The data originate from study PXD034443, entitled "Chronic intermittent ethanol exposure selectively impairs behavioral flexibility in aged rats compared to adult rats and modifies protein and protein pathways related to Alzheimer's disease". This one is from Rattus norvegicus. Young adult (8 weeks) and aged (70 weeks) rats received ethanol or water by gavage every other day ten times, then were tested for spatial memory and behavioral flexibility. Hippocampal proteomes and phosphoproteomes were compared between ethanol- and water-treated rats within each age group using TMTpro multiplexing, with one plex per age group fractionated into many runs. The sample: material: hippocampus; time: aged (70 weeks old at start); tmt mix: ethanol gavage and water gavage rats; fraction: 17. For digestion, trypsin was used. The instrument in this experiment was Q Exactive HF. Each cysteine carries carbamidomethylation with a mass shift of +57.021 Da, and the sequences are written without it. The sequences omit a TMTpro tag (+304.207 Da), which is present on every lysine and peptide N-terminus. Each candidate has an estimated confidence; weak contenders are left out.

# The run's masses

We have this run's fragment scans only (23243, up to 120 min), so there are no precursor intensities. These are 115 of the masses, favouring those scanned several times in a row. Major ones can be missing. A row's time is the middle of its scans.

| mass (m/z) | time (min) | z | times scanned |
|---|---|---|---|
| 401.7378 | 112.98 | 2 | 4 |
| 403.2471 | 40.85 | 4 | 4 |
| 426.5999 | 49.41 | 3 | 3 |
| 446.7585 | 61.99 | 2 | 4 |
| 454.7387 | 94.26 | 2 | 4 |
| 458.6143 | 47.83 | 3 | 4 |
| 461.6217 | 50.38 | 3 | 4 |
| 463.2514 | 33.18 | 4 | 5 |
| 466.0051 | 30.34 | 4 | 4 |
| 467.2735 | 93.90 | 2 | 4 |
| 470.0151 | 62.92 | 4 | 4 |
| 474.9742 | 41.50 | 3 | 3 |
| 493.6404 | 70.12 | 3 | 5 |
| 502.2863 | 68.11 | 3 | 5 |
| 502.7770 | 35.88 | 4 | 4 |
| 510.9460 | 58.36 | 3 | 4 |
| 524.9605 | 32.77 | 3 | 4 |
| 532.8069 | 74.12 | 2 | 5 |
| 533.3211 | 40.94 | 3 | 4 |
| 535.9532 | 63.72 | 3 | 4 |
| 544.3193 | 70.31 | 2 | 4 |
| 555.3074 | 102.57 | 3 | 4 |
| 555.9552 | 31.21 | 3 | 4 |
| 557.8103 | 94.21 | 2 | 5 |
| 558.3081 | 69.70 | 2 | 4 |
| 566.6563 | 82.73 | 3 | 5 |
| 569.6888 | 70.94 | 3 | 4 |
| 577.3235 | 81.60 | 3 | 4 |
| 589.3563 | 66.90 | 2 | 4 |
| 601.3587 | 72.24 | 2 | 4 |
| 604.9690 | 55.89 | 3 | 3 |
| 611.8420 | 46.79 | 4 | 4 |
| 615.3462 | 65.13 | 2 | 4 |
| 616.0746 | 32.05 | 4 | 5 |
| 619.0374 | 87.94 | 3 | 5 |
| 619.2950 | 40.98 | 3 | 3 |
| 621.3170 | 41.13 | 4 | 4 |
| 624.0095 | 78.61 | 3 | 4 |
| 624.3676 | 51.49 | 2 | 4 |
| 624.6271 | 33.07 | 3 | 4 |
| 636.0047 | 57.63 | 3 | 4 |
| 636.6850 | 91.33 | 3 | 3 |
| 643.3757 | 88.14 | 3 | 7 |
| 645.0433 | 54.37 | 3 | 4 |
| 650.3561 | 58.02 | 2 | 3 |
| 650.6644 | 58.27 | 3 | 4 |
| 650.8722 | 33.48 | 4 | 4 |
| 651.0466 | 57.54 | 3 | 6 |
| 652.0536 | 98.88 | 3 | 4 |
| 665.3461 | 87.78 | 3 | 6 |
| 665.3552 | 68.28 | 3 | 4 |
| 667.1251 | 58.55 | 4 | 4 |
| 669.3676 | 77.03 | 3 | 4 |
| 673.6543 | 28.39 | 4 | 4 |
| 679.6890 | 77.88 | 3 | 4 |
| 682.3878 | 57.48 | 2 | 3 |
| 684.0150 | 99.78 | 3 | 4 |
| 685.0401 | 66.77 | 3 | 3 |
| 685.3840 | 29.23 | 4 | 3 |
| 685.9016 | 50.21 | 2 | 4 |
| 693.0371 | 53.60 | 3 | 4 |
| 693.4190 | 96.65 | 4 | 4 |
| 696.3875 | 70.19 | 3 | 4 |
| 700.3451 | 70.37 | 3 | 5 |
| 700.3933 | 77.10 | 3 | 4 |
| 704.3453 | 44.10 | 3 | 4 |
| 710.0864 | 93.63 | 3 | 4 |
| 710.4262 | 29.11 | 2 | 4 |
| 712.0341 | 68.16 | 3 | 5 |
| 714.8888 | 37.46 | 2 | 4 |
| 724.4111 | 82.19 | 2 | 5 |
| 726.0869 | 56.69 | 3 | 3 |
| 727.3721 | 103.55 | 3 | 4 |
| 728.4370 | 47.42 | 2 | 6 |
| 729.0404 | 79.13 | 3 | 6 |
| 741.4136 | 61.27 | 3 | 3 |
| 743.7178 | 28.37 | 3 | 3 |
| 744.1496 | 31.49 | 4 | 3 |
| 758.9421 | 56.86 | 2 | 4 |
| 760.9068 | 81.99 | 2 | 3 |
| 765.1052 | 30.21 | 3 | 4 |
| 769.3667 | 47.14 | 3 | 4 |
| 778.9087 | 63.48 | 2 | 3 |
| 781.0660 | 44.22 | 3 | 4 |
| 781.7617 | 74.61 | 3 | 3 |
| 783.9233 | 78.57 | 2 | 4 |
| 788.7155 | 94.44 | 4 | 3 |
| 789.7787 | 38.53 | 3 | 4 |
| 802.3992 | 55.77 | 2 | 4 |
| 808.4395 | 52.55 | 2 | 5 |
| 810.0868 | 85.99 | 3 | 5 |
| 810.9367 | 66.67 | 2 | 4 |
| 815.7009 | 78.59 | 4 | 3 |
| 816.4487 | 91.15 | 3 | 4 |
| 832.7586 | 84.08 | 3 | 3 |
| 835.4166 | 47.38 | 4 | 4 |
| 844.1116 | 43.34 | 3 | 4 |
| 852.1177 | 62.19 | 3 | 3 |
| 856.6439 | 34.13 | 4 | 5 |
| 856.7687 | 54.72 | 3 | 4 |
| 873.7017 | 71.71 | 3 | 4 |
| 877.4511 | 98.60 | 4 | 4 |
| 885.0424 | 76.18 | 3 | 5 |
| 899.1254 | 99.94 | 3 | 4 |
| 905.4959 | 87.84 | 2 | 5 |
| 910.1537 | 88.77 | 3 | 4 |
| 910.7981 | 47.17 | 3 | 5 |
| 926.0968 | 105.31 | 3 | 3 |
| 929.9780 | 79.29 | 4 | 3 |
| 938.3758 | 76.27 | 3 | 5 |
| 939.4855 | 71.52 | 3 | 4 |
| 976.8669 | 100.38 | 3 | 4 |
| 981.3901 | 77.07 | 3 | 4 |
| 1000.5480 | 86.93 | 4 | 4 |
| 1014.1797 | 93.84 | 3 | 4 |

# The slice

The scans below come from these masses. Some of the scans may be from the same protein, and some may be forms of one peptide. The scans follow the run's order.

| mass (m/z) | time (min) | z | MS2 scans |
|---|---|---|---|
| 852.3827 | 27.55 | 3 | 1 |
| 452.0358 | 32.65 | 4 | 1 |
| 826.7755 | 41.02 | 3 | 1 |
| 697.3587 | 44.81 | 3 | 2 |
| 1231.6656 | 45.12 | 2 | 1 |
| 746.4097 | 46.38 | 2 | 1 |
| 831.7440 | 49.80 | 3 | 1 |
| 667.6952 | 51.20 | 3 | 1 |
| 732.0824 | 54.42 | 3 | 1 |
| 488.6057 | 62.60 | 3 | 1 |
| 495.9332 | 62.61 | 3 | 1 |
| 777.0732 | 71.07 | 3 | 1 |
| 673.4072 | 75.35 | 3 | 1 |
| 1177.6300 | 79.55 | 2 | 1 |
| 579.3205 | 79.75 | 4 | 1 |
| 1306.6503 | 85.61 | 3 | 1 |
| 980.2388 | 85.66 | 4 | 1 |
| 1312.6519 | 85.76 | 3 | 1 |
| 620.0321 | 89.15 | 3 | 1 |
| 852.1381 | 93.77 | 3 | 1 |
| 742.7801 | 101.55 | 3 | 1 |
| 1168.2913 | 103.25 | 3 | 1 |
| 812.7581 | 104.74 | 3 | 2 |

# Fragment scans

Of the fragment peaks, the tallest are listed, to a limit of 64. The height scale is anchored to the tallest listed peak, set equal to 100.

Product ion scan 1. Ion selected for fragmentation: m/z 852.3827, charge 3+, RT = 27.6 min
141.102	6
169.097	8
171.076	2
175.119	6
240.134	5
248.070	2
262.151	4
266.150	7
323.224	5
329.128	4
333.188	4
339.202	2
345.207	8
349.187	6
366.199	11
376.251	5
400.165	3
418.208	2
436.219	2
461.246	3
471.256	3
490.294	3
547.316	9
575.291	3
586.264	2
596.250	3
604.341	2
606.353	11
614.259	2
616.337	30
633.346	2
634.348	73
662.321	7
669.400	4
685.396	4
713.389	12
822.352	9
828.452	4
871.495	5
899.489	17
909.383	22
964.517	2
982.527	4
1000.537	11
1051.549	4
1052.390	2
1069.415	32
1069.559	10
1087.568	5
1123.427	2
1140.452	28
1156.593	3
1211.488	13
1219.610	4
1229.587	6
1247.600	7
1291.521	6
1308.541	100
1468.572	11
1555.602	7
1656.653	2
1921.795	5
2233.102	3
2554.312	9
Rank 1: AGGGSPPATSCPAACSCSNQASR
Reliability: confident
Alternatives: -
Peak annotations:
| m/z | ion |
|---|---|
| 175.119 | y1 |
| 262.151 | y2 |
| 333.188 | y3 |
| 461.246 | y4 |
| 575.291 | y5 |
| 662.321 | y6 |
| 822.352 | y7 |
| 909.383 | y8 |
| 1069.415 | y9 |
| 1140.452 | y10 |
| 1211.488 | y11 |
| 1308.541 | y12 |
| 1468.572 | y13 |
| 1555.602 | y14 |
| 1656.653 | y15 |
| 1921.795 | y18 |
| 376.251 | b1 |
| 490.294 | b3 |
| 547.316 | b4 |
| 634.348 | b5 |
| 828.452 | b7 |
| 899.489 | b8 |
| 1000.537 | b9 |
| 1087.568 | b10 |
| 1247.600 | b11 |
| 1052.390 | y9-17 |
| 1123.427 | y10-17 |
| 1291.521 | y12-17 |
| 616.337 | b5-18 |
| 713.389 | b6-18 |
| 982.527 | b9-18 |
| 1069.559 | b10-18 |
| 1229.587 | b11-18 |
| 606.353 | a5 |
| 871.495 | a8 |
| 1219.610 | a11 |
| 141.102 | PA-28 internal |
| 169.097 | PA internal |
| 240.134 | PAA internal |
| 248.070 | SC internal |
| 266.150 | PPA internal |
| 329.128 | CPA internal |
| 400.165 | CPAA internal |
| 614.259 | PPATSC internal |

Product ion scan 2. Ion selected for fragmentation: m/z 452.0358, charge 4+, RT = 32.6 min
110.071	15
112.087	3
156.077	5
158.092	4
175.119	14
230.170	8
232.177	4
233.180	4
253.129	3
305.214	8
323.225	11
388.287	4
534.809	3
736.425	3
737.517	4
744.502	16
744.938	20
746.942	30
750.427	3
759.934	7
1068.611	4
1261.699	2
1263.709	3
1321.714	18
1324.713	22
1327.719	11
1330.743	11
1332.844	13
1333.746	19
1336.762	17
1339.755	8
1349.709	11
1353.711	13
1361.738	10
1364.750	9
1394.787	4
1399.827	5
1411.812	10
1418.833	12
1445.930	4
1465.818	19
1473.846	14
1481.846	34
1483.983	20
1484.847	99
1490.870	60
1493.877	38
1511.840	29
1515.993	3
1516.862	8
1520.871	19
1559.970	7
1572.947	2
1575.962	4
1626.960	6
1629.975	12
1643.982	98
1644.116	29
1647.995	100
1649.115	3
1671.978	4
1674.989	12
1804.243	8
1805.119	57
Rank 1: no reliable match

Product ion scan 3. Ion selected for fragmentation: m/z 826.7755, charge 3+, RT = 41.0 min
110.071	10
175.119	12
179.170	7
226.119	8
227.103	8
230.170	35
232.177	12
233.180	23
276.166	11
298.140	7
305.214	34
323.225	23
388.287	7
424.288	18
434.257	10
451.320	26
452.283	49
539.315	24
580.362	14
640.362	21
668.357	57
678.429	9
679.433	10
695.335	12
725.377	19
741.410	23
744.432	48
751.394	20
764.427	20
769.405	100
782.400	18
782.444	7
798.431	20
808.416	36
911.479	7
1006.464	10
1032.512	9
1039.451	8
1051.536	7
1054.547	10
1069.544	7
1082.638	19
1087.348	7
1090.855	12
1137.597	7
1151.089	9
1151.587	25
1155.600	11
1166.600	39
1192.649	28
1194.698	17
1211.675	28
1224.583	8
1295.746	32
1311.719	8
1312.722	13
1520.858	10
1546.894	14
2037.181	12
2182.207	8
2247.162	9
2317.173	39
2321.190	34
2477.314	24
Rank 1: ESKEETPGTEW(ox)EK
Reliability: probable
Alternatives: -
Peak annotations:
| m/z | ion |
|---|---|
| 451.320 | y1 |
| 580.362 | y2 |
| 782.444 | y3 |
| 911.479 | y4 |
| 1069.544 | y6 |
| 1166.600 | y7 |
| 434.257 | b1 |
| 1082.638 | b4 |
| 1211.675 | b5 |
| 1312.722 | b6 |
| 764.427 | y3-18 |
| 1051.536 | y6-18 |
| 305.214 | cleaved tag |

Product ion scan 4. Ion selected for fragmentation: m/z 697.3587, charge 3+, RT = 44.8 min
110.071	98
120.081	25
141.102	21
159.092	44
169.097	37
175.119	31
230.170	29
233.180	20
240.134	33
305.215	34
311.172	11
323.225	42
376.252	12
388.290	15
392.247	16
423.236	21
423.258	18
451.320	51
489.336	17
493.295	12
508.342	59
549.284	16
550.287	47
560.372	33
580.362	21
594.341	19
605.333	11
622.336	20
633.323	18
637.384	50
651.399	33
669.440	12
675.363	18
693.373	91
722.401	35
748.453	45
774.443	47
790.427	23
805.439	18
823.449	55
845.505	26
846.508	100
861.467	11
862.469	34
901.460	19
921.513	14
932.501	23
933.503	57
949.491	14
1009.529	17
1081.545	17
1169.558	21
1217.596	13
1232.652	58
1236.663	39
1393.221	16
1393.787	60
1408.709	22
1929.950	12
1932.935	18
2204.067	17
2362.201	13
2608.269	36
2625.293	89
Rank 1: STTQTWCFHEGK
Reliability: confident
Alternatives: -
Peak annotations:
| m/z | ion |
|---|---|
| 451.320 | y1 |
| 508.342 | y2 |
| 637.384 | y3 |
| 774.443 | y4 |
| 921.513 | y5 |
| 1081.545 | y6 |
| 392.247 | b1 |
| 493.295 | b2 |
| 594.341 | b3 |
| 722.401 | b4 |
| 823.449 | b5 |
| 1009.529 | b6 |
| 1169.558 | b7 |
| 805.439 | b5-18 |
| 110.071 | H immonium |
| 120.081 | F immonium |
| 159.092 | W immonium |
| 305.215 | cleaved tag |

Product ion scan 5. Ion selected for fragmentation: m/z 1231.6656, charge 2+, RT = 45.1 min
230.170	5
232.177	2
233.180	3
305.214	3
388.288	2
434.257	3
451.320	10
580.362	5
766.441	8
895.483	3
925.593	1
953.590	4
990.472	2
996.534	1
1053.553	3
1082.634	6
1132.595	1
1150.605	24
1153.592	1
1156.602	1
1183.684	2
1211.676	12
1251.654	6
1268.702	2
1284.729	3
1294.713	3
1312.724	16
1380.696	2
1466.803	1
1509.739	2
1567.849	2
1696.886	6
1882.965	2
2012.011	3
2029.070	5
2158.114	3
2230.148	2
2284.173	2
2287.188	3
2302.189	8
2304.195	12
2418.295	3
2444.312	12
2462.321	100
Compared with scan 3, the neutral mass is about 15.99 Da lighter. The peaks in common include scan 3's b1, b4, b5, b6, y1 and y2. Shifted by that mass: scan 3's y3 to 766.441, y4 to 895.483, y6 to 1053.553, y7 to 1150.605.
Rank 1: ESKEETPGTEWEK
Reliability: confident
Alternatives: -
Peak annotations:
| m/z | ion |
|---|---|
| 451.320 | y1 |
| 580.362 | y2 |
| 766.441 | y3 |
| 895.483 | y4 |
| 996.534 | y5 |
| 1053.553 | y6 |
| 1150.605 | y7 |
| 1251.654 | y8 |
| 1380.696 | y9 |
| 1509.739 | y10 |
| 2029.070 | y12 |
| 434.257 | b1 |
| 953.590 | b3 |
| 1082.634 | b4 |
| 1211.676 | b5 |
| 1312.724 | b6 |
| 1466.803 | b8 |
| 1567.849 | b9 |
| 1696.886 | b10 |
| 1882.965 | b11 |
| 2012.011 | b12 |
| 1132.595 | y7-18 |
| 1294.713 | b6-18 |
| 925.593 | a3 |
| 1183.684 | a5 |
| 1284.729 | a6 |
| 2462.321 | precursor |
| 305.214 | cleaved tag |

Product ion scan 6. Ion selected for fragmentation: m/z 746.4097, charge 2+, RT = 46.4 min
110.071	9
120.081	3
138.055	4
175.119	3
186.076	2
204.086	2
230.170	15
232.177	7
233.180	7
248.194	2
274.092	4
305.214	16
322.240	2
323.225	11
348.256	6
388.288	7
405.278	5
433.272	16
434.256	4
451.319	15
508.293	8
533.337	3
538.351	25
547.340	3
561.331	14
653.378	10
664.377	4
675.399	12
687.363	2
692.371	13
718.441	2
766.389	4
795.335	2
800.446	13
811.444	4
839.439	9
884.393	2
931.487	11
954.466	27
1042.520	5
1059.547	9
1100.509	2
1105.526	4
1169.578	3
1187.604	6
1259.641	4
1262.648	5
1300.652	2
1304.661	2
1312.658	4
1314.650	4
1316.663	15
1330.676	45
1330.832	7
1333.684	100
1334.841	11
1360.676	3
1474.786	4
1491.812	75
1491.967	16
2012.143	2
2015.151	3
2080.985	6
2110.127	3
Rank 1: QQMFDSK
Reliability: confident
Alternatives: -
Peak annotations:
| m/z | ion |
|---|---|
| 451.319 | y1 |
| 538.351 | y2 |
| 653.378 | y3 |
| 800.446 | y4 |
| 931.487 | y5 |
| 1059.547 | y6 |
| 433.272 | b1 |
| 561.331 | b2 |
| 692.371 | b3 |
| 839.439 | b4 |
| 954.466 | b5 |
| 1042.520 | y6-17 |
| 405.278 | a1 |
| 533.337 | a2 |
| 664.377 | a3 |
| 811.444 | a4 |
| 1491.812 | precursor |
| 120.081 | F immonium |
| 305.214 | cleaved tag |

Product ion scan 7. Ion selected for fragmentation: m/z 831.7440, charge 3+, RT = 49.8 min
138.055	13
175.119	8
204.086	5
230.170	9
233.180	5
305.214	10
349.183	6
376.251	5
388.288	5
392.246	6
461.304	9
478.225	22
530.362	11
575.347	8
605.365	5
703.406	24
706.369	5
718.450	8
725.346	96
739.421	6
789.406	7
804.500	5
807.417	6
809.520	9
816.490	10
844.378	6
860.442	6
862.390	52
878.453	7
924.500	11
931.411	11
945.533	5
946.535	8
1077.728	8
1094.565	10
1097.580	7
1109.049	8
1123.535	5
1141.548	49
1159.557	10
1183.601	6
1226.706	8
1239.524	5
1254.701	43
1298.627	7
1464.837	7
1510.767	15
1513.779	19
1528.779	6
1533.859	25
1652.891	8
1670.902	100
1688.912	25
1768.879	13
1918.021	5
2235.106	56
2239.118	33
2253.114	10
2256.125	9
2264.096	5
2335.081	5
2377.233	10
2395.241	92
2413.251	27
Rank 1: DSQATAMSVDCVGQHAVLSGR
Reliability: probable
Alternatives: -
Peak annotations:
| m/z | ion |
|---|---|
| 175.119 | y1 |
| 739.421 | y7 |
| 924.500 | y9 |
| 1183.601 | y11 |
| 1298.627 | y12 |
| 706.369 | b4 |
| 807.417 | b5 |
| 878.453 | b6 |
| 789.406 | b5-18 |
| 860.442 | b6-18 |
| 392.246 | a1 |
| 305.214 | cleaved tag |

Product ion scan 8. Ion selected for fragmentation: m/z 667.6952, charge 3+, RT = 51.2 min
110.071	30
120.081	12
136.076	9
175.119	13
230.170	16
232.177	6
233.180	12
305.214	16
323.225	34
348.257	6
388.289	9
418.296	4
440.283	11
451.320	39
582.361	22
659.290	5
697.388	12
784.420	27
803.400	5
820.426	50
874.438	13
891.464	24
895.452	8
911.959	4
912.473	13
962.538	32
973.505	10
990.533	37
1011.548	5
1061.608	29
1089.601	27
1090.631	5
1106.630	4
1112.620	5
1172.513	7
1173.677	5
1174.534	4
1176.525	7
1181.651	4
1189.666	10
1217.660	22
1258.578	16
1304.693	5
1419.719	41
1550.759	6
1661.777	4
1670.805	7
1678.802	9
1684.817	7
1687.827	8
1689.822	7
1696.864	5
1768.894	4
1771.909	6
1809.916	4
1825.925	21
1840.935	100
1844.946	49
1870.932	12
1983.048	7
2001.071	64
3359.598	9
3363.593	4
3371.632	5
Rank 1: RFD(-h2o)DAVVQSDMK
Reliability: possible
Alternatives: RFDD(-h2o)AVVQSDMK (possible)
Localization is not certain.
Peak annotations (top candidate):
| m/z | ion |
|---|---|
| 451.320 | y1 |
| 582.361 | y2 |
| 697.388 | y3 |
| 784.420 | y4 |
| 912.473 | y5 |
| 1011.548 | y6 |
| 1181.651 | y8 |
| 820.426 | b4 |
| 891.464 | b5 |
| 990.533 | b6 |
| 1089.601 | b7 |
| 1217.660 | b8 |
| 1304.693 | b9 |
| 1419.719 | b10 |
| 1550.759 | b11 |
| 895.452 | y5-17 |
| 803.400 | b4-17 |
| 874.438 | b5-17 |
| 973.505 | b6-17 |
| 962.538 | a6 |
| 1061.608 | a7 |
| 1189.666 | a8 |
| 2001.071 | precursor |
| 120.081 | F immonium |
| 305.214 | cleaved tag |

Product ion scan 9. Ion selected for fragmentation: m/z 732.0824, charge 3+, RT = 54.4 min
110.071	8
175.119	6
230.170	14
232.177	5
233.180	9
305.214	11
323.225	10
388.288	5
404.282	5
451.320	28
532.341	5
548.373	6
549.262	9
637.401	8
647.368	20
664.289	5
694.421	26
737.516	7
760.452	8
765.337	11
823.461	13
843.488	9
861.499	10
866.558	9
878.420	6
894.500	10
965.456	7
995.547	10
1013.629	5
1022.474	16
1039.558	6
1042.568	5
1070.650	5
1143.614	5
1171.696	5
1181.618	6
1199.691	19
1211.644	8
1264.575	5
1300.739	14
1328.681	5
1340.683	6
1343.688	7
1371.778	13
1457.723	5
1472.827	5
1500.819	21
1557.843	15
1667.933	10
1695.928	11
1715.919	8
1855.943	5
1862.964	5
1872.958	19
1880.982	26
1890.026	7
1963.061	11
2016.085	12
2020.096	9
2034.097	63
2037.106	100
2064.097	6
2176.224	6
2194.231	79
Rank 1: KEFGETAEGWK
Reliability: confident
Alternatives: -
Peak annotations:
| m/z | ion |
|---|---|
| 451.320 | y1 |
| 637.401 | y2 |
| 694.421 | y3 |
| 823.461 | y4 |
| 894.500 | y5 |
| 995.547 | y6 |
| 1181.618 | y8 |
| 1328.681 | y9 |
| 1457.723 | y10 |
| 737.516 | b1 |
| 866.558 | b2 |
| 1013.629 | b3 |
| 1070.650 | b4 |
| 1199.691 | b5 |
| 1300.739 | b6 |
| 1371.778 | b7 |
| 1500.819 | b8 |
| 1557.843 | b9 |
| 1171.696 | a5 |
| 1472.827 | a8 |
| 2194.231 | precursor |
| 305.214 | cleaved tag |
Probable co-eluting peptide: VQDLTAGGQGSLTDTGSER (3+), giving y1 175.119, b2 532.341, y5 549.262, b3 647.368, y6 664.289, b4 760.452, y7 765.337, b5 861.499, y8 878.420, y9 965.456, y10 1022.474, y13 1264.575

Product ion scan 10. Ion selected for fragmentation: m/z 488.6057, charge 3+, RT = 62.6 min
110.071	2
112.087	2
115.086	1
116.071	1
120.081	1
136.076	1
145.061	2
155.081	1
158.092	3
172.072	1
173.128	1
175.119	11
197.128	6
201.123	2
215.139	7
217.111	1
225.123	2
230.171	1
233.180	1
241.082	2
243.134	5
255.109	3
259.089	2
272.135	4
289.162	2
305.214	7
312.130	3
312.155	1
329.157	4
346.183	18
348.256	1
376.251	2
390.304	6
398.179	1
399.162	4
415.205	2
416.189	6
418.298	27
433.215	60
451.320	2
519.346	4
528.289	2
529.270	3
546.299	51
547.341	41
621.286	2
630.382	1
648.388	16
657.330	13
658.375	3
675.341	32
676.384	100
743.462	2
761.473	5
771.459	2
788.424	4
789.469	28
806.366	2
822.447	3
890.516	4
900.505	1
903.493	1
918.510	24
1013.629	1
Rank 1: LEELELSGNR
Reliability: confident
Alternatives: -
Peak annotations:
| m/z | ion |
|---|---|
| 175.119 | y1 |
| 289.162 | y2 |
| 346.183 | y3 |
| 433.215 | y4 |
| 217.111 | y4^2 |
| 546.299 | y5 |
| 675.341 | y6 |
| 788.424 | y7 |
| 418.298 | b1 |
| 547.341 | b2 |
| 676.384 | b3 |
| 789.469 | b4 |
| 918.510 | b5 |
| 158.092 | y1-17 |
| 272.135 | y2-17 |
| 329.157 | y3-17 |
| 415.205 | y4-18 |
| 416.189 | y4-17 |
| 528.289 | y5-18 |
| 529.270 | y5-17 |
| 657.330 | y6-18 |
| 658.375 | b3-18 |
| 771.459 | b4-18 |
| 900.505 | b5-18 |
| 390.304 | a1 |
| 519.346 | a2 |
| 648.388 | a3 |
| 761.473 | a4 |
| 890.516 | a5 |
| 145.061 | SG internal |
| 172.072 | GN internal |
| 173.128 | LS-28 internal |
| 201.123 | LS internal |
| 215.139 | EL-28 internal |
| 225.123 | EL-18 internal |
| 243.134 | EL internal |
| 112.087 | R-17 immonium |
| 305.214 | cleaved tag |

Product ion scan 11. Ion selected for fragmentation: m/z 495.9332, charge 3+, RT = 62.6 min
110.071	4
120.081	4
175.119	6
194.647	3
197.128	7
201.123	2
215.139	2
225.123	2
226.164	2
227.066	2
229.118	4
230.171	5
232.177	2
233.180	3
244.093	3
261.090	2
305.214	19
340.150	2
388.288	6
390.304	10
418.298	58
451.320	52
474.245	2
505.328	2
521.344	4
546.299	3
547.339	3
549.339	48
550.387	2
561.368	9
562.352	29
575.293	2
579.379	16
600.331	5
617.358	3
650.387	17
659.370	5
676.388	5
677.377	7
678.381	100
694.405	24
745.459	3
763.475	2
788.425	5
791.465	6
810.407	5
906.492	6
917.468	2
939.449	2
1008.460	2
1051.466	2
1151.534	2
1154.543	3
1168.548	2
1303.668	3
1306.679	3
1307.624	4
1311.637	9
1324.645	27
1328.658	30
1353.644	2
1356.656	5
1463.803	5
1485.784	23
Rank 1: LEELELSGNR with a sodium ion in place of a proton (+21.982 Da) (unlocalised)
Reliability: possible
Alternatives: -
Peak annotations:
| m/z | ion |
|---|---|
| 175.119 | y1 |
| 546.299 | y5 |
| 810.407 | y7 |
| 939.449 | y8 |
| 418.298 | b1 |
| 547.339 | b2 |
| 676.388 | b3 |
| 1051.466 | y9-17 |
| 390.304 | a1 |
| 1485.784 | precursor |
| 305.214 | cleaved tag |

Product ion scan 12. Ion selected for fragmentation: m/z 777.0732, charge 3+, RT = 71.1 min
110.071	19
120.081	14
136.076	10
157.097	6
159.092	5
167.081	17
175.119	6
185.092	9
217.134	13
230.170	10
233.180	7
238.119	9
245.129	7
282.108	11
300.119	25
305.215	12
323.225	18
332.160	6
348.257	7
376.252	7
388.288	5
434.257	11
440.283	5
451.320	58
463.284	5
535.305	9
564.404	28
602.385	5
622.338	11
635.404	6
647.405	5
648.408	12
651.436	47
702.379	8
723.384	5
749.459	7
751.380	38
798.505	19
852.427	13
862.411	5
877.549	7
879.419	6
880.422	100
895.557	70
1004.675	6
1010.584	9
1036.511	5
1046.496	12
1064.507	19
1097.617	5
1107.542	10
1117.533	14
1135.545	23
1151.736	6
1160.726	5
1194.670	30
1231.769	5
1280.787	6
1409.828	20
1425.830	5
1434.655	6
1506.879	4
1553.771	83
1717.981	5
Rank 1: ETSEEPSAPSDPFSLK
Reliability: confident
Alternatives: -
Peak annotations:
| m/z | ion |
|---|---|
| 451.320 | y1 |
| 564.404 | y2 |
| 651.436 | y3 |
| 798.505 | y4 |
| 895.557 | y5 |
| 1010.584 | y6 |
| 1097.617 | y7 |
| 1194.670 | y8 |
| 434.257 | b1 |
| 535.305 | b2 |
| 622.338 | b3 |
| 751.380 | b4 |
| 880.422 | b5 |
| 1064.507 | b7 |
| 1135.545 | b8 |
| 1434.655 | b11 |
| 877.549 | y5-18 |
| 862.411 | b5-18 |
| 1046.496 | b7-18 |
| 1117.533 | b8-18 |
| 723.384 | a4 |
| 852.427 | a5 |
| 1036.511 | a7 |
| 1107.542 | a8 |
| 157.097 | PS-28 internal |
| 167.081 | PS-18 internal |
| 185.092 | PS internal |
| 217.134 | PF-28 internal |
| 245.129 | PF internal |
| 282.108 | PSD-18 internal |
| 300.119 | PSD internal |
| 332.160 | PFS internal |
| 120.081 | F immonium |
| 305.215 | cleaved tag |

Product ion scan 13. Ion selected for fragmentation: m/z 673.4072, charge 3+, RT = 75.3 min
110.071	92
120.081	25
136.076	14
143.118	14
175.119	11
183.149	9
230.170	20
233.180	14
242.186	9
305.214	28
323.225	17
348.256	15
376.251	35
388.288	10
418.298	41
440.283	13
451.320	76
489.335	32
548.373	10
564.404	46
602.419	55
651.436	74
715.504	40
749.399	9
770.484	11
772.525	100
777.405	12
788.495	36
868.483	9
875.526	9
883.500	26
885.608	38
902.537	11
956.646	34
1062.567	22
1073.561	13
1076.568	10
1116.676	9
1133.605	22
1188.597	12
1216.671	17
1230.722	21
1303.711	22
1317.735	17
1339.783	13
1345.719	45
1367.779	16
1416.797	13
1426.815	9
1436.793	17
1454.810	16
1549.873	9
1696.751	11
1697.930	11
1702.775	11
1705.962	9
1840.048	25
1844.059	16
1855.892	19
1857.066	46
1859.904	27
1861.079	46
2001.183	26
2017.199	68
Rank 1: ALLLGLACNHSLK
Reliability: confident
Alternatives: -
Peak annotations:
| m/z | ion |
|---|---|
| 451.320 | y1 |
| 564.404 | y2 |
| 651.436 | y3 |
| 788.495 | y4 |
| 902.537 | y5 |
| 1062.567 | y6 |
| 1133.605 | y7 |
| 1303.711 | y9 |
| 1416.797 | y10 |
| 376.251 | b1 |
| 489.335 | b2 |
| 602.419 | b3 |
| 715.504 | b4 |
| 772.525 | b5 |
| 885.608 | b6 |
| 956.646 | b7 |
| 1116.676 | b8 |
| 1230.722 | b9 |
| 1367.779 | b10 |
| 1454.810 | b11 |
| 770.484 | y4-18 |
| 1436.793 | b11-18 |
| 1549.873 | b12-18 |
| 348.256 | a1 |
| 1339.783 | a10 |
| 1426.815 | a11 |
| 110.071 | H immonium |
| 305.214 | cleaved tag |

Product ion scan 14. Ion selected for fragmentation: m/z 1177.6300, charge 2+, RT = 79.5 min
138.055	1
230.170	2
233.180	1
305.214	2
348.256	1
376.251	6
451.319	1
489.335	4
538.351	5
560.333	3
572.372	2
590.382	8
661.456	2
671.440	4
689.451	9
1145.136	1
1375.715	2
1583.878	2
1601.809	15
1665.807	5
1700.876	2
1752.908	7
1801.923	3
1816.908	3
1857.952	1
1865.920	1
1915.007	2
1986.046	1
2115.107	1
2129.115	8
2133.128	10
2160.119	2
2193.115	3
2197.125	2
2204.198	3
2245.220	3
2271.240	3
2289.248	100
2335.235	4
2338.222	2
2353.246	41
Rank 1: ALTVPELTQQM(ox)FDSK with a sodium ion in place of a proton (+21.982 Da) (unlocalised)
Reliability: unlikely
Alternatives: -
Peak annotations:
| m/z | ion |
|---|---|
| 451.319 | y1 |
| 538.351 | y2 |
| 1665.807 | y11 |
| 1865.920 | y13 |
| 376.251 | b1 |
| 489.335 | b2 |
| 590.382 | b3 |
| 689.451 | b4 |
| 1816.908 | b13 |
| 1375.715 | y9-64 |
| 1601.809 | y11-64 |
| 1700.876 | y12-64 |
| 1801.923 | y13-64 |
| 1915.007 | y14-64 |
| 572.372 | b3-18 |
| 671.440 | b4-18 |
| 1752.908 | b13-64 |
| 348.256 | a1 |
| 661.456 | a4 |
| 305.214 | cleaved tag |

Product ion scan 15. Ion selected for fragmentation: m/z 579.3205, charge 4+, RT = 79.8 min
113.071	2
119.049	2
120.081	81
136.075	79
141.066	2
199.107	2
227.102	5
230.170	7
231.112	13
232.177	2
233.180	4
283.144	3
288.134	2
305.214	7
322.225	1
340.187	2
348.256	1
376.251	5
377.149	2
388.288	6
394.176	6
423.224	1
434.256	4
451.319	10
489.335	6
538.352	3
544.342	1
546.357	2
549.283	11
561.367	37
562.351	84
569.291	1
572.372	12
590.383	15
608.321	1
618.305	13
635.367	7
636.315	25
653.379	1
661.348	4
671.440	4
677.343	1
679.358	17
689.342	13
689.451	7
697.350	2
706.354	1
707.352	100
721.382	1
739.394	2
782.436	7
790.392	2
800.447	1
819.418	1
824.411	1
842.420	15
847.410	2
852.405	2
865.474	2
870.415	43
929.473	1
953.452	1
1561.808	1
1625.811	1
Rank 1: unassigned

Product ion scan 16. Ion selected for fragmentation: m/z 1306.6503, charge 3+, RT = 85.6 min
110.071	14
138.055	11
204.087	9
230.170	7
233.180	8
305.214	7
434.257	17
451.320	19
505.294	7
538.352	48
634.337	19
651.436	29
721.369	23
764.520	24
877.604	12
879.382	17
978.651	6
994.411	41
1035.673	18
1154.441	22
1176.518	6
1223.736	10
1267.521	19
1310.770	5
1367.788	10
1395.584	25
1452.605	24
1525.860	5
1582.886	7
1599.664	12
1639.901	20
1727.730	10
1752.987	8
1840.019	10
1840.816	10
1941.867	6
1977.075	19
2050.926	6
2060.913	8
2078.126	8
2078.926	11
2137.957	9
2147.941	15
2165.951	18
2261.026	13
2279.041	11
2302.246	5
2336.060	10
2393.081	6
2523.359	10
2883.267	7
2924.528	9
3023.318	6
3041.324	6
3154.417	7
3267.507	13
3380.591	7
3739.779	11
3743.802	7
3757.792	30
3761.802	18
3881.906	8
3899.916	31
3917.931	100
Rank 1: ES(-h2o)ESCDCLQGFQLTHSLGGGTGSGMGTLLISK
Reliability: unlikely
Alternatives: ESES(-h2o)CDCLQGFQLTHSLGGGTGSGMGTLLISK (unlikely); ESE(-h2o)SCDCLQGFQLTHSLGGGTGSGMGTLLISK (unlikely); ESESCD(-h2o)CLQGFQLTHSLGGGTGSGMGTLLISK (unlikely)
Localization is not certain.
Peak annotations (top candidate):
| m/z | ion |
|---|---|
| 451.320 | y1 |
| 538.352 | y2 |
| 651.436 | y3 |
| 764.520 | y4 |
| 877.604 | y5 |
| 978.651 | y6 |
| 1035.673 | y7 |
| 1223.736 | y9 |
| 1310.770 | y10 |
| 1367.788 | y11 |
| 1525.860 | y13 |
| 1582.886 | y14 |
| 1639.901 | y15 |
| 1752.987 | y16 |
| 1840.019 | y17 |
| 1977.075 | y18 |
| 2078.126 | y19 |
| 2523.359 | y23 |
| 2924.528 | y26 |
| 434.257 | b1 |
| 879.382 | b5 |
| 994.411 | b6 |
| 1154.441 | b7 |
| 1267.521 | b8 |
| 1395.584 | b9 |
| 1452.605 | b10 |
| 1599.664 | b11 |
| 1727.730 | b12 |
| 1840.816 | b13 |
| 1941.867 | b14 |
| 2078.926 | b15 |
| 2165.951 | b16 |
| 2279.041 | b17 |
| 2336.060 | b18 |
| 2393.081 | b19 |
| 2883.267 | b25 |
| 3041.324 | b27 |
| 3154.417 | b28 |
| 3267.507 | b29 |
| 3380.591 | b30 |
| 2302.246 | y21-17 |
| 2060.913 | b15-18 |
| 2147.941 | b16-18 |
| 2261.026 | b17-18 |
| 3023.318 | b27-18 |
| 2050.926 | a15 |
| 2137.957 | a16 |
| 3917.931 | precursor |
| 110.071 | H immonium |
| 305.214 | cleaved tag |

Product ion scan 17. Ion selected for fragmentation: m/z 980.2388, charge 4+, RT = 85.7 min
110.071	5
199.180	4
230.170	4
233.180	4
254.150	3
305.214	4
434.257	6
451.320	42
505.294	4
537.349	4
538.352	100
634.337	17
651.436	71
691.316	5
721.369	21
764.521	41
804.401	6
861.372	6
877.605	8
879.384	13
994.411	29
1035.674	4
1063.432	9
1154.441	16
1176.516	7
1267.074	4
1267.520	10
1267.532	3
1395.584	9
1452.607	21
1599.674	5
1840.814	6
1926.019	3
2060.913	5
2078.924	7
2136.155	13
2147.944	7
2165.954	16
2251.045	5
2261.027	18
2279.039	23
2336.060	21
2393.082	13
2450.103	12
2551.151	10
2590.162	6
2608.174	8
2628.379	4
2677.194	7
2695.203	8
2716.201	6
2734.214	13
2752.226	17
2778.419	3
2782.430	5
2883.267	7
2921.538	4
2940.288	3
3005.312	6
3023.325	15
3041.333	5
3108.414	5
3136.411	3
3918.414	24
Rank 1: ES(-h2o)ESCDCLQGFQLTHSLGGGTGSGMGTLLISK
Reliability: unlikely
Alternatives: ESES(-h2o)CDCLQGFQLTHSLGGGTGSGMGTLLISK (unlikely); ESE(-h2o)SCDCLQGFQLTHSLGGGTGSGMGTLLISK (unlikely)
Localization is not certain.
Peak annotations (top candidate):
| m/z | ion |
|---|---|
| 451.320 | y1 |
| 538.352 | y2 |
| 651.436 | y3 |
| 764.521 | y4 |
| 877.605 | y5 |
| 1035.674 | y7 |
| 434.257 | b1 |
| 879.384 | b5 |
| 994.411 | b6 |
| 1154.441 | b7 |
| 1267.520 | b8 |
| 1395.584 | b9 |
| 1452.607 | b10 |
| 1599.674 | b11 |
| 1840.814 | b13 |
| 2078.924 | b15 |
| 2165.954 | b16 |
| 2279.039 | b17 |
| 2336.060 | b18 |
| 2393.082 | b19 |
| 2450.103 | b20 |
| 2551.151 | b21 |
| 2608.174 | b22 |
| 2695.203 | b23 |
| 2752.226 | b24 |
| 2883.267 | b25 |
| 2940.288 | b26 |
| 3041.333 | b27 |
| 861.372 | b5-18 |
| 2060.913 | b15-18 |
| 2147.944 | b16-18 |
| 2261.027 | b17-18 |
| 1267.074 | b21-18^2 |
| 2590.162 | b22-18 |
| 2677.194 | b23-18 |
| 2734.214 | b24-18 |
| 3023.325 | b27-18 |
| 3136.411 | b28-18 |
| 2251.045 | a17 |
| 110.071 | H immonium |
| 305.214 | cleaved tag |

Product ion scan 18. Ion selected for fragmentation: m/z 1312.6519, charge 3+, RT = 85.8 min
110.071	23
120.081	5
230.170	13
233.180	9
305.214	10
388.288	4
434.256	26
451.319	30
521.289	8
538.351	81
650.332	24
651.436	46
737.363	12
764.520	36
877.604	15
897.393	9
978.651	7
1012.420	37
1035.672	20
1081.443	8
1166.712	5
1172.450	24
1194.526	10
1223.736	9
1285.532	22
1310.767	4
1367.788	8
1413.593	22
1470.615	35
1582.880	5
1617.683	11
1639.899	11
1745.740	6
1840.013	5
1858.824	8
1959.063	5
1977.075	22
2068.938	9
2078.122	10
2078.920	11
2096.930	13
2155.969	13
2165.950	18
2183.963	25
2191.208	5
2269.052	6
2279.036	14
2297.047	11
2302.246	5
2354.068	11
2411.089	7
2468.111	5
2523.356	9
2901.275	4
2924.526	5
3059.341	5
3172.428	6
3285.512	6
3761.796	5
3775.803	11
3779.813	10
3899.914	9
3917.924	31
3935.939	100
Rank 1: ESESCDCLQGFQLTHSLGGGTGSGMGTLLISK
Reliability: confident
Alternatives: -
Peak annotations:
| m/z | ion |
|---|---|
| 451.319 | y1 |
| 538.351 | y2 |
| 651.436 | y3 |
| 764.520 | y4 |
| 877.604 | y5 |
| 978.651 | y6 |
| 1035.672 | y7 |
| 1166.712 | y8 |
| 1223.736 | y9 |
| 1310.767 | y10 |
| 1367.788 | y11 |
| 1582.880 | y14 |
| 1639.899 | y15 |
| 1840.013 | y17 |
| 1977.075 | y18 |
| 2078.122 | y19 |
| 2191.208 | y20 |
| 2523.356 | y23 |
| 2924.526 | y26 |
| 434.256 | b1 |
| 521.289 | b2 |
| 650.332 | b3 |
| 737.363 | b4 |
| 897.393 | b5 |
| 1012.420 | b6 |
| 1172.450 | b7 |
| 1285.532 | b8 |
| 1413.593 | b9 |
| 1470.615 | b10 |
| 1617.683 | b11 |
| 1745.740 | b12 |
| 1858.824 | b13 |
| 2096.930 | b15 |
| 2183.963 | b16 |
| 2297.047 | b17 |
| 2354.068 | b18 |
| 2411.089 | b19 |
| 2468.111 | b20 |
| 2901.275 | b25 |
| 3059.341 | b27 |
| 3172.428 | b28 |
| 3285.512 | b29 |
| 1959.063 | y18-18 |
| 2302.246 | y21-17 |
| 2078.920 | b15-18 |
| 2165.950 | b16-18 |
| 2279.036 | b17-18 |
| 2068.938 | a15 |
| 2155.969 | a16 |
| 2269.052 | a17 |
| 3935.939 | precursor |
| 110.071 | H immonium |
| 120.081 | F immonium |
| 305.214 | cleaved tag |

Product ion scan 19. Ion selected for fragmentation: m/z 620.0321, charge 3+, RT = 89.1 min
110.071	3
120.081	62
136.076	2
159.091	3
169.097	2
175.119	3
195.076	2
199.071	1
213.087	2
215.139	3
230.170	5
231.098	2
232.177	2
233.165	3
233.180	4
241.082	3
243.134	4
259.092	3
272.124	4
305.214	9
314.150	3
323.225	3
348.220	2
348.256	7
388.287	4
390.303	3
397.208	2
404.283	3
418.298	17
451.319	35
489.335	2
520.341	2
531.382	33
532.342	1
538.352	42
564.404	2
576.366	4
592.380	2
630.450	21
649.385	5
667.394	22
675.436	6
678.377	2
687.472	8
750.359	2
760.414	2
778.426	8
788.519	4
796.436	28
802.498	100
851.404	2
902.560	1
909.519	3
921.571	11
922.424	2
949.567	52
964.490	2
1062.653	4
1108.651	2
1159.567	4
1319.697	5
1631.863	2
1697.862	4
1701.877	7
Rank 1: LLVGDFIEESK
Reliability: confident
Alternatives: -
Peak annotations:
| m/z | ion |
|---|---|
| 451.319 | y1 |
| 538.352 | y2 |
| 667.394 | y3 |
| 796.436 | y4 |
| 909.519 | y5 |
| 418.298 | b1 |
| 531.382 | b2 |
| 630.450 | b3 |
| 687.472 | b4 |
| 802.498 | b5 |
| 949.567 | b6 |
| 1062.653 | b7 |
| 520.341 | y2-18 |
| 649.385 | y3-18 |
| 778.426 | y4-18 |
| 390.303 | a1 |
| 921.571 | a6 |
| 215.139 | IE-28 internal |
| 231.098 | EE-28 internal |
| 241.082 | EE-18 internal |
| 243.134 | IE internal |
| 259.092 | EE internal |
| 272.124 | VGD internal |
| 120.081 | F immonium |
| 305.214 | cleaved tag |

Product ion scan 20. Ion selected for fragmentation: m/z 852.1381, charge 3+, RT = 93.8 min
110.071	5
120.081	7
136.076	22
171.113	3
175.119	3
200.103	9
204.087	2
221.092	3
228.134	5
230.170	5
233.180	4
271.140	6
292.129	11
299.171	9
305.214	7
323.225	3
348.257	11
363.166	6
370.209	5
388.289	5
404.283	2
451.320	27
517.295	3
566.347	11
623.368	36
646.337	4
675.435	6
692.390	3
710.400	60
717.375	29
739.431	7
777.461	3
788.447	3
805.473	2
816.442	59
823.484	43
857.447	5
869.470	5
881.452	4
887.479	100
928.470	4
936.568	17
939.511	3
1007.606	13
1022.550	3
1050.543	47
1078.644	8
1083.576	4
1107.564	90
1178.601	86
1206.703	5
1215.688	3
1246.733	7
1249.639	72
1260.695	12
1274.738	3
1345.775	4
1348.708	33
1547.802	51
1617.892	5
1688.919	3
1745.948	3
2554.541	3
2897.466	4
Rank 1: PDEAVAYGAAVQAAILSGDK
Reliability: confident
Alternatives: -
Peak annotations:
| m/z | ion |
|---|---|
| 451.320 | y1 |
| 566.347 | y2 |
| 623.368 | y3 |
| 710.400 | y4 |
| 823.484 | y5 |
| 936.568 | y6 |
| 1007.606 | y7 |
| 1078.644 | y8 |
| 1206.703 | y9 |
| 517.295 | b2 |
| 646.337 | b3 |
| 717.375 | b4 |
| 816.442 | b5 |
| 887.479 | b6 |
| 1050.543 | b7 |
| 1107.564 | b8 |
| 1178.601 | b9 |
| 1249.639 | b10 |
| 1348.708 | b11 |
| 1547.802 | b13 |
| 692.390 | y4-18 |
| 805.473 | y5-18 |
| 869.470 | b6-18 |
| 788.447 | a5 |
| 1022.550 | a7 |
| 171.113 | AV internal |
| 200.103 | QA internal |
| 221.092 | YG internal |
| 228.134 | VQ internal |
| 271.140 | QAA internal |
| 292.129 | AYG internal |
| 299.171 | AVQ internal |
| 363.166 | AYGA internal |
| 370.209 | AAVQ internal |
| 136.076 | Y immonium |
| 305.214 | cleaved tag |

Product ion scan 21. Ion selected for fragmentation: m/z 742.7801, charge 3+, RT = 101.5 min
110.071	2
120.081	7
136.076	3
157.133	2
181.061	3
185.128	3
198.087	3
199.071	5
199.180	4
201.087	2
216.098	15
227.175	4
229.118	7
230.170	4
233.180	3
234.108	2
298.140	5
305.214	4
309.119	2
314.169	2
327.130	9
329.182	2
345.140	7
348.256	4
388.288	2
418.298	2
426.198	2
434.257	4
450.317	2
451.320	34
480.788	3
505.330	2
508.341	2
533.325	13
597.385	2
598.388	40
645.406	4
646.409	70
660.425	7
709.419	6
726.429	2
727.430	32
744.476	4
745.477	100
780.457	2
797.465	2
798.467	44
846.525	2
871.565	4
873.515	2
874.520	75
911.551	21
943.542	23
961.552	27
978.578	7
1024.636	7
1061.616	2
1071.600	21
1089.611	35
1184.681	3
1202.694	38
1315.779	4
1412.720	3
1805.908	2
Rank 1: EVLVESQLLLAEFK
Reliability: confident
Alternatives: -
Peak annotations:
| m/z | ion |
|---|---|
| 451.320 | y1 |
| 598.388 | y2 |
| 727.430 | y3 |
| 798.467 | y4 |
| 911.551 | y5 |
| 1024.636 | y6 |
| 434.257 | b1 |
| 533.325 | b2 |
| 646.409 | b3 |
| 745.477 | b4 |
| 874.520 | b5 |
| 961.552 | b6 |
| 1089.611 | b7 |
| 1202.694 | b8 |
| 1315.779 | b9 |
| 709.419 | y3-18 |
| 780.457 | y4-18 |
| 943.542 | b6-18 |
| 1071.600 | b7-18 |
| 1184.681 | b8-18 |
| 505.330 | a2 |
| 846.525 | a5 |
| 1061.616 | a7 |
| 157.133 | LA-28 internal |
| 185.128 | LA internal |
| 198.087 | SQ-18 internal |
| 199.180 | LL-28 internal |
| 201.087 | AE internal |
| 216.098 | SQ internal |
| 227.175 | LL internal |
| 229.118 | VE internal |
| 314.169 | LAE internal |
| 327.130 | ESQ-18 internal |
| 329.182 | SQL internal |
| 345.140 | ESQ internal |
| 120.081 | F immonium |
| 305.214 | cleaved tag |

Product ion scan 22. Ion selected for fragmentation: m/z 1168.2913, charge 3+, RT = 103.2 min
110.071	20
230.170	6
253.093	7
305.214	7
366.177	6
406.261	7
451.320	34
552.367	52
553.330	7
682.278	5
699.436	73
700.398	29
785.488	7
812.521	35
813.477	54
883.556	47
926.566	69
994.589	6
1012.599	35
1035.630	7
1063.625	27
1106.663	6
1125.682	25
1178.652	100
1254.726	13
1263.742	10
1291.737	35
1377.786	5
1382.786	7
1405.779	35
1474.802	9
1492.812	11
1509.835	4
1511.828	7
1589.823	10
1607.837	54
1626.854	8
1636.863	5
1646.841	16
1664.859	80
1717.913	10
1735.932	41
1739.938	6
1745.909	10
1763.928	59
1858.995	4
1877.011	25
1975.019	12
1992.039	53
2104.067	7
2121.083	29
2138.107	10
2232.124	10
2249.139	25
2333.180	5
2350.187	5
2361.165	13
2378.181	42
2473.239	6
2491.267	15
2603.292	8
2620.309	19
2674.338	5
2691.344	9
Rank 1: TFFILHDINSDGVLDEQELEALFTK
Reliability: confident
Alternatives: -
Peak annotations:
| m/z | ion |
|---|---|
| 451.320 | y1 |
| 552.367 | y2 |
| 699.436 | y3 |
| 812.521 | y4 |
| 883.556 | y5 |
| 1012.599 | y6 |
| 1125.682 | y7 |
| 1254.726 | y8 |
| 1382.786 | y9 |
| 1511.828 | y10 |
| 1626.854 | y11 |
| 1739.938 | y12 |
| 406.261 | b1 |
| 553.330 | b2 |
| 700.398 | b3 |
| 813.477 | b4 |
| 926.566 | b5 |
| 1063.625 | b6 |
| 1178.652 | b7 |
| 1291.737 | b8 |
| 1405.779 | b9 |
| 1492.812 | b10 |
| 1607.837 | b11 |
| 1664.859 | b12 |
| 1763.928 | b13 |
| 1877.011 | b14 |
| 1992.039 | b15 |
| 2121.083 | b16 |
| 2249.139 | b17 |
| 2378.181 | b18 |
| 2491.267 | b19 |
| 2620.309 | b20 |
| 2691.344 | b21 |
| 994.589 | y6-18 |
| 1474.802 | b10-18 |
| 1589.823 | b11-18 |
| 1646.841 | b12-18 |
| 1745.909 | b13-18 |
| 1858.995 | b14-18 |
| 1975.019 | b15-17 |
| 2104.067 | b16-17 |
| 2232.124 | b17-17 |
| 2361.165 | b18-17 |
| 2473.239 | b19-18 |
| 2603.292 | b20-17 |
| 2674.338 | b21-17 |
| 785.488 | a4 |
| 1035.630 | a6 |
| 1263.742 | a8 |
| 1377.786 | a9 |
| 1636.863 | a12 |
| 1735.932 | a13 |
| 2350.187 | a18 |
| 253.093 | HD internal |
| 366.177 | LHD internal |
| 110.071 | H immonium |
| 305.214 | cleaved tag |

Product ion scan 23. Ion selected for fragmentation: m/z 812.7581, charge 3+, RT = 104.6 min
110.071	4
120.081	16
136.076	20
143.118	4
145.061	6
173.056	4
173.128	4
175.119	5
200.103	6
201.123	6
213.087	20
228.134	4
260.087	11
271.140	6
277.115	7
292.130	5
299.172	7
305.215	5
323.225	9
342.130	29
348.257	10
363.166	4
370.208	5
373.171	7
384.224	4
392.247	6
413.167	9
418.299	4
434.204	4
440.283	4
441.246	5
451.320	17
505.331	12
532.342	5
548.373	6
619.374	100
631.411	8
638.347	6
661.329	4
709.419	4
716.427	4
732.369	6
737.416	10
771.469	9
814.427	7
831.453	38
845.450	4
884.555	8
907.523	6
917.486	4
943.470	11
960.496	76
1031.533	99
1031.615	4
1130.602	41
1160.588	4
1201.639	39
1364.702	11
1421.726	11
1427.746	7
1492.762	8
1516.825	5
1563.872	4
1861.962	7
Rank 1: SINPDEAVAYGAAVQAAILSGD
Reliability: confident
Alternatives: -
Peak annotations:
| m/z | ion |
|---|---|
| 392.247 | b1 |
| 505.331 | b2 |
| 619.374 | b3 |
| 716.427 | b4 |
| 831.453 | b5 |
| 960.496 | b6 |
| 1031.533 | b7 |
| 1130.602 | b8 |
| 1201.639 | b9 |
| 1364.702 | b10 |
| 1421.726 | b11 |
| 1492.762 | b12 |
| 1861.962 | b16 |
| 173.056 | y2-18 |
| 260.087 | y3-18 |
| 373.171 | y4-18 |
| 814.427 | b5-17 |
| 943.470 | b6-17 |
| 145.061 | SG internal |
| 173.128 | LS-28 internal |
| 200.103 | QA internal |
| 201.123 | LS internal |
| 213.087 | PD internal |
| 228.134 | IN internal |
| 271.140 | QAA internal |
| 292.130 | AYG internal |
| 299.172 | AVQ internal |
| 342.130 | PDE internal |
| 363.166 | AYGA internal |
| 370.208 | AAVQ internal |
| 384.224 | QAAI internal |
| 413.167 | PDEA internal |
| 136.076 | Y immonium |
| 305.215 | cleaved tag |

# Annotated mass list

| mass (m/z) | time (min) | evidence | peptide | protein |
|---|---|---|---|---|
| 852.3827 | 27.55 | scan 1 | AGGGSPPATSCPAACSCSNQASR | Lrrc4b |
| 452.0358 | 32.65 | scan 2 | unlabelled | - |
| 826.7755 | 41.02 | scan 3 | ESKEETPGTEW(ox)EK | Cltb |
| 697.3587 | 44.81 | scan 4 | STTQTWCFHEGK | Vps13d |
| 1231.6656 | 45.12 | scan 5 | ESKEETPGTEWEK | Cltb |
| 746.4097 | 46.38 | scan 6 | QQMFDSK | Tubb2a (or a close relative) |
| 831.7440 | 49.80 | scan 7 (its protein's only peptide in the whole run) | DSQATAMSVDCVGQHAVLSGR | Wdr59 (rests on one peptide) |
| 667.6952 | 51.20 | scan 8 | RFD(-h2o)DAVVQSDMK (site uncertain) | Hspa8 |
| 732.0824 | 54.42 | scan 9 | KEFGETAEGWK | Nucb1 |
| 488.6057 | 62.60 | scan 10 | LEELELSGNR | Lrrc4b |
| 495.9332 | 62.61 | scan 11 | LEELELSGNR with a sodium ion in place of a proton (+21.982 Da); the site is not settled (only a guess) | Lrrc4b, if the peptide is right |
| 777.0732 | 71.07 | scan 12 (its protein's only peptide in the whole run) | ETSEEPSAPSDPFSLK | Ankrd27 (rests on one peptide) |
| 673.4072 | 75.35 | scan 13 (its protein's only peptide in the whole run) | ALLLGLACNHSLK | Carmil1 (rests on one peptide) |
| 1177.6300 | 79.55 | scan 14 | ALTVPELTQQM(ox)FDSK plus a sodium ion in place of a proton (+21.982 Da), site not determined (only a guess) | Tubb2a (or a close relative), if the peptide is right |
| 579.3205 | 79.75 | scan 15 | unlabelled | - |
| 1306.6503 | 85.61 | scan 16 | ES(-h2o)ESCDCLQGFQLTHSLGGGTGSGMGTLLISK (site uncertain) | Tubb2a (or a close relative) |
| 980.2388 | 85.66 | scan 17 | ES(-h2o)ESCDCLQGFQLTHSLGGGTGSGMGTLLISK (site uncertain) | Tubb2a (or a close relative) |
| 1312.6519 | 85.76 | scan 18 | ESESCDCLQGFQLTHSLGGGTGSGMGTLLISK | Tubb2a (or a close relative) |
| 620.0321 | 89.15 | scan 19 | LLVGDFIEESK | Vps13d |
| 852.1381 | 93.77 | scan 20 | PDEAVAYGAAVQAAILSGDK | Hspa8 |
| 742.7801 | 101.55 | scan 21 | EVLVESQLLLAEFK | Vps13d |
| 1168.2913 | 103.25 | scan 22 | TFFILHDINSDGVLDEQELEALFTK | Nucb1 |
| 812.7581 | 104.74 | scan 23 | SINPDEAVAYGAAVQAAILSGD | Hspa8 |

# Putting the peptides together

- Scans 1 and 10: 2 peptides of Leucine-rich repeat-containing protein 4B (Lrrc4b, P0CC10). These scans cover residues 49-71 and 233-242 of its 709 residues. Scan 11 may belong here too.
- Scans 4, 19 and 21: 3 peptides of Vacuolar protein sorting 13 homolog D (Vps13d, A0A8I6GHP9). These scans cover residues 696-706, 948-961 and 3709-3720 of its 4390 residues.
- Scans 6, 16, 17 and 18: 2 peptides of Tubulin beta-2A chain (Tubb2a, P85108). These scans cover residues 123-154 and 291-297 of its 445 residues. Each could also come from a close relative. Scan 14 may belong here too.
- Scans 8, 20 and 23: 3 peptides of Heat shock cognate 71 kDa protein (Hspa8, P63018). These scans cover residues 77-88 and 362-384 of its 646 residues.
- Scans 9 and 22: 2 peptides of Nucleobindin-1 (Nucb1, Q63083). These scans cover residues 246-270 and 323-333 of its 459 residues.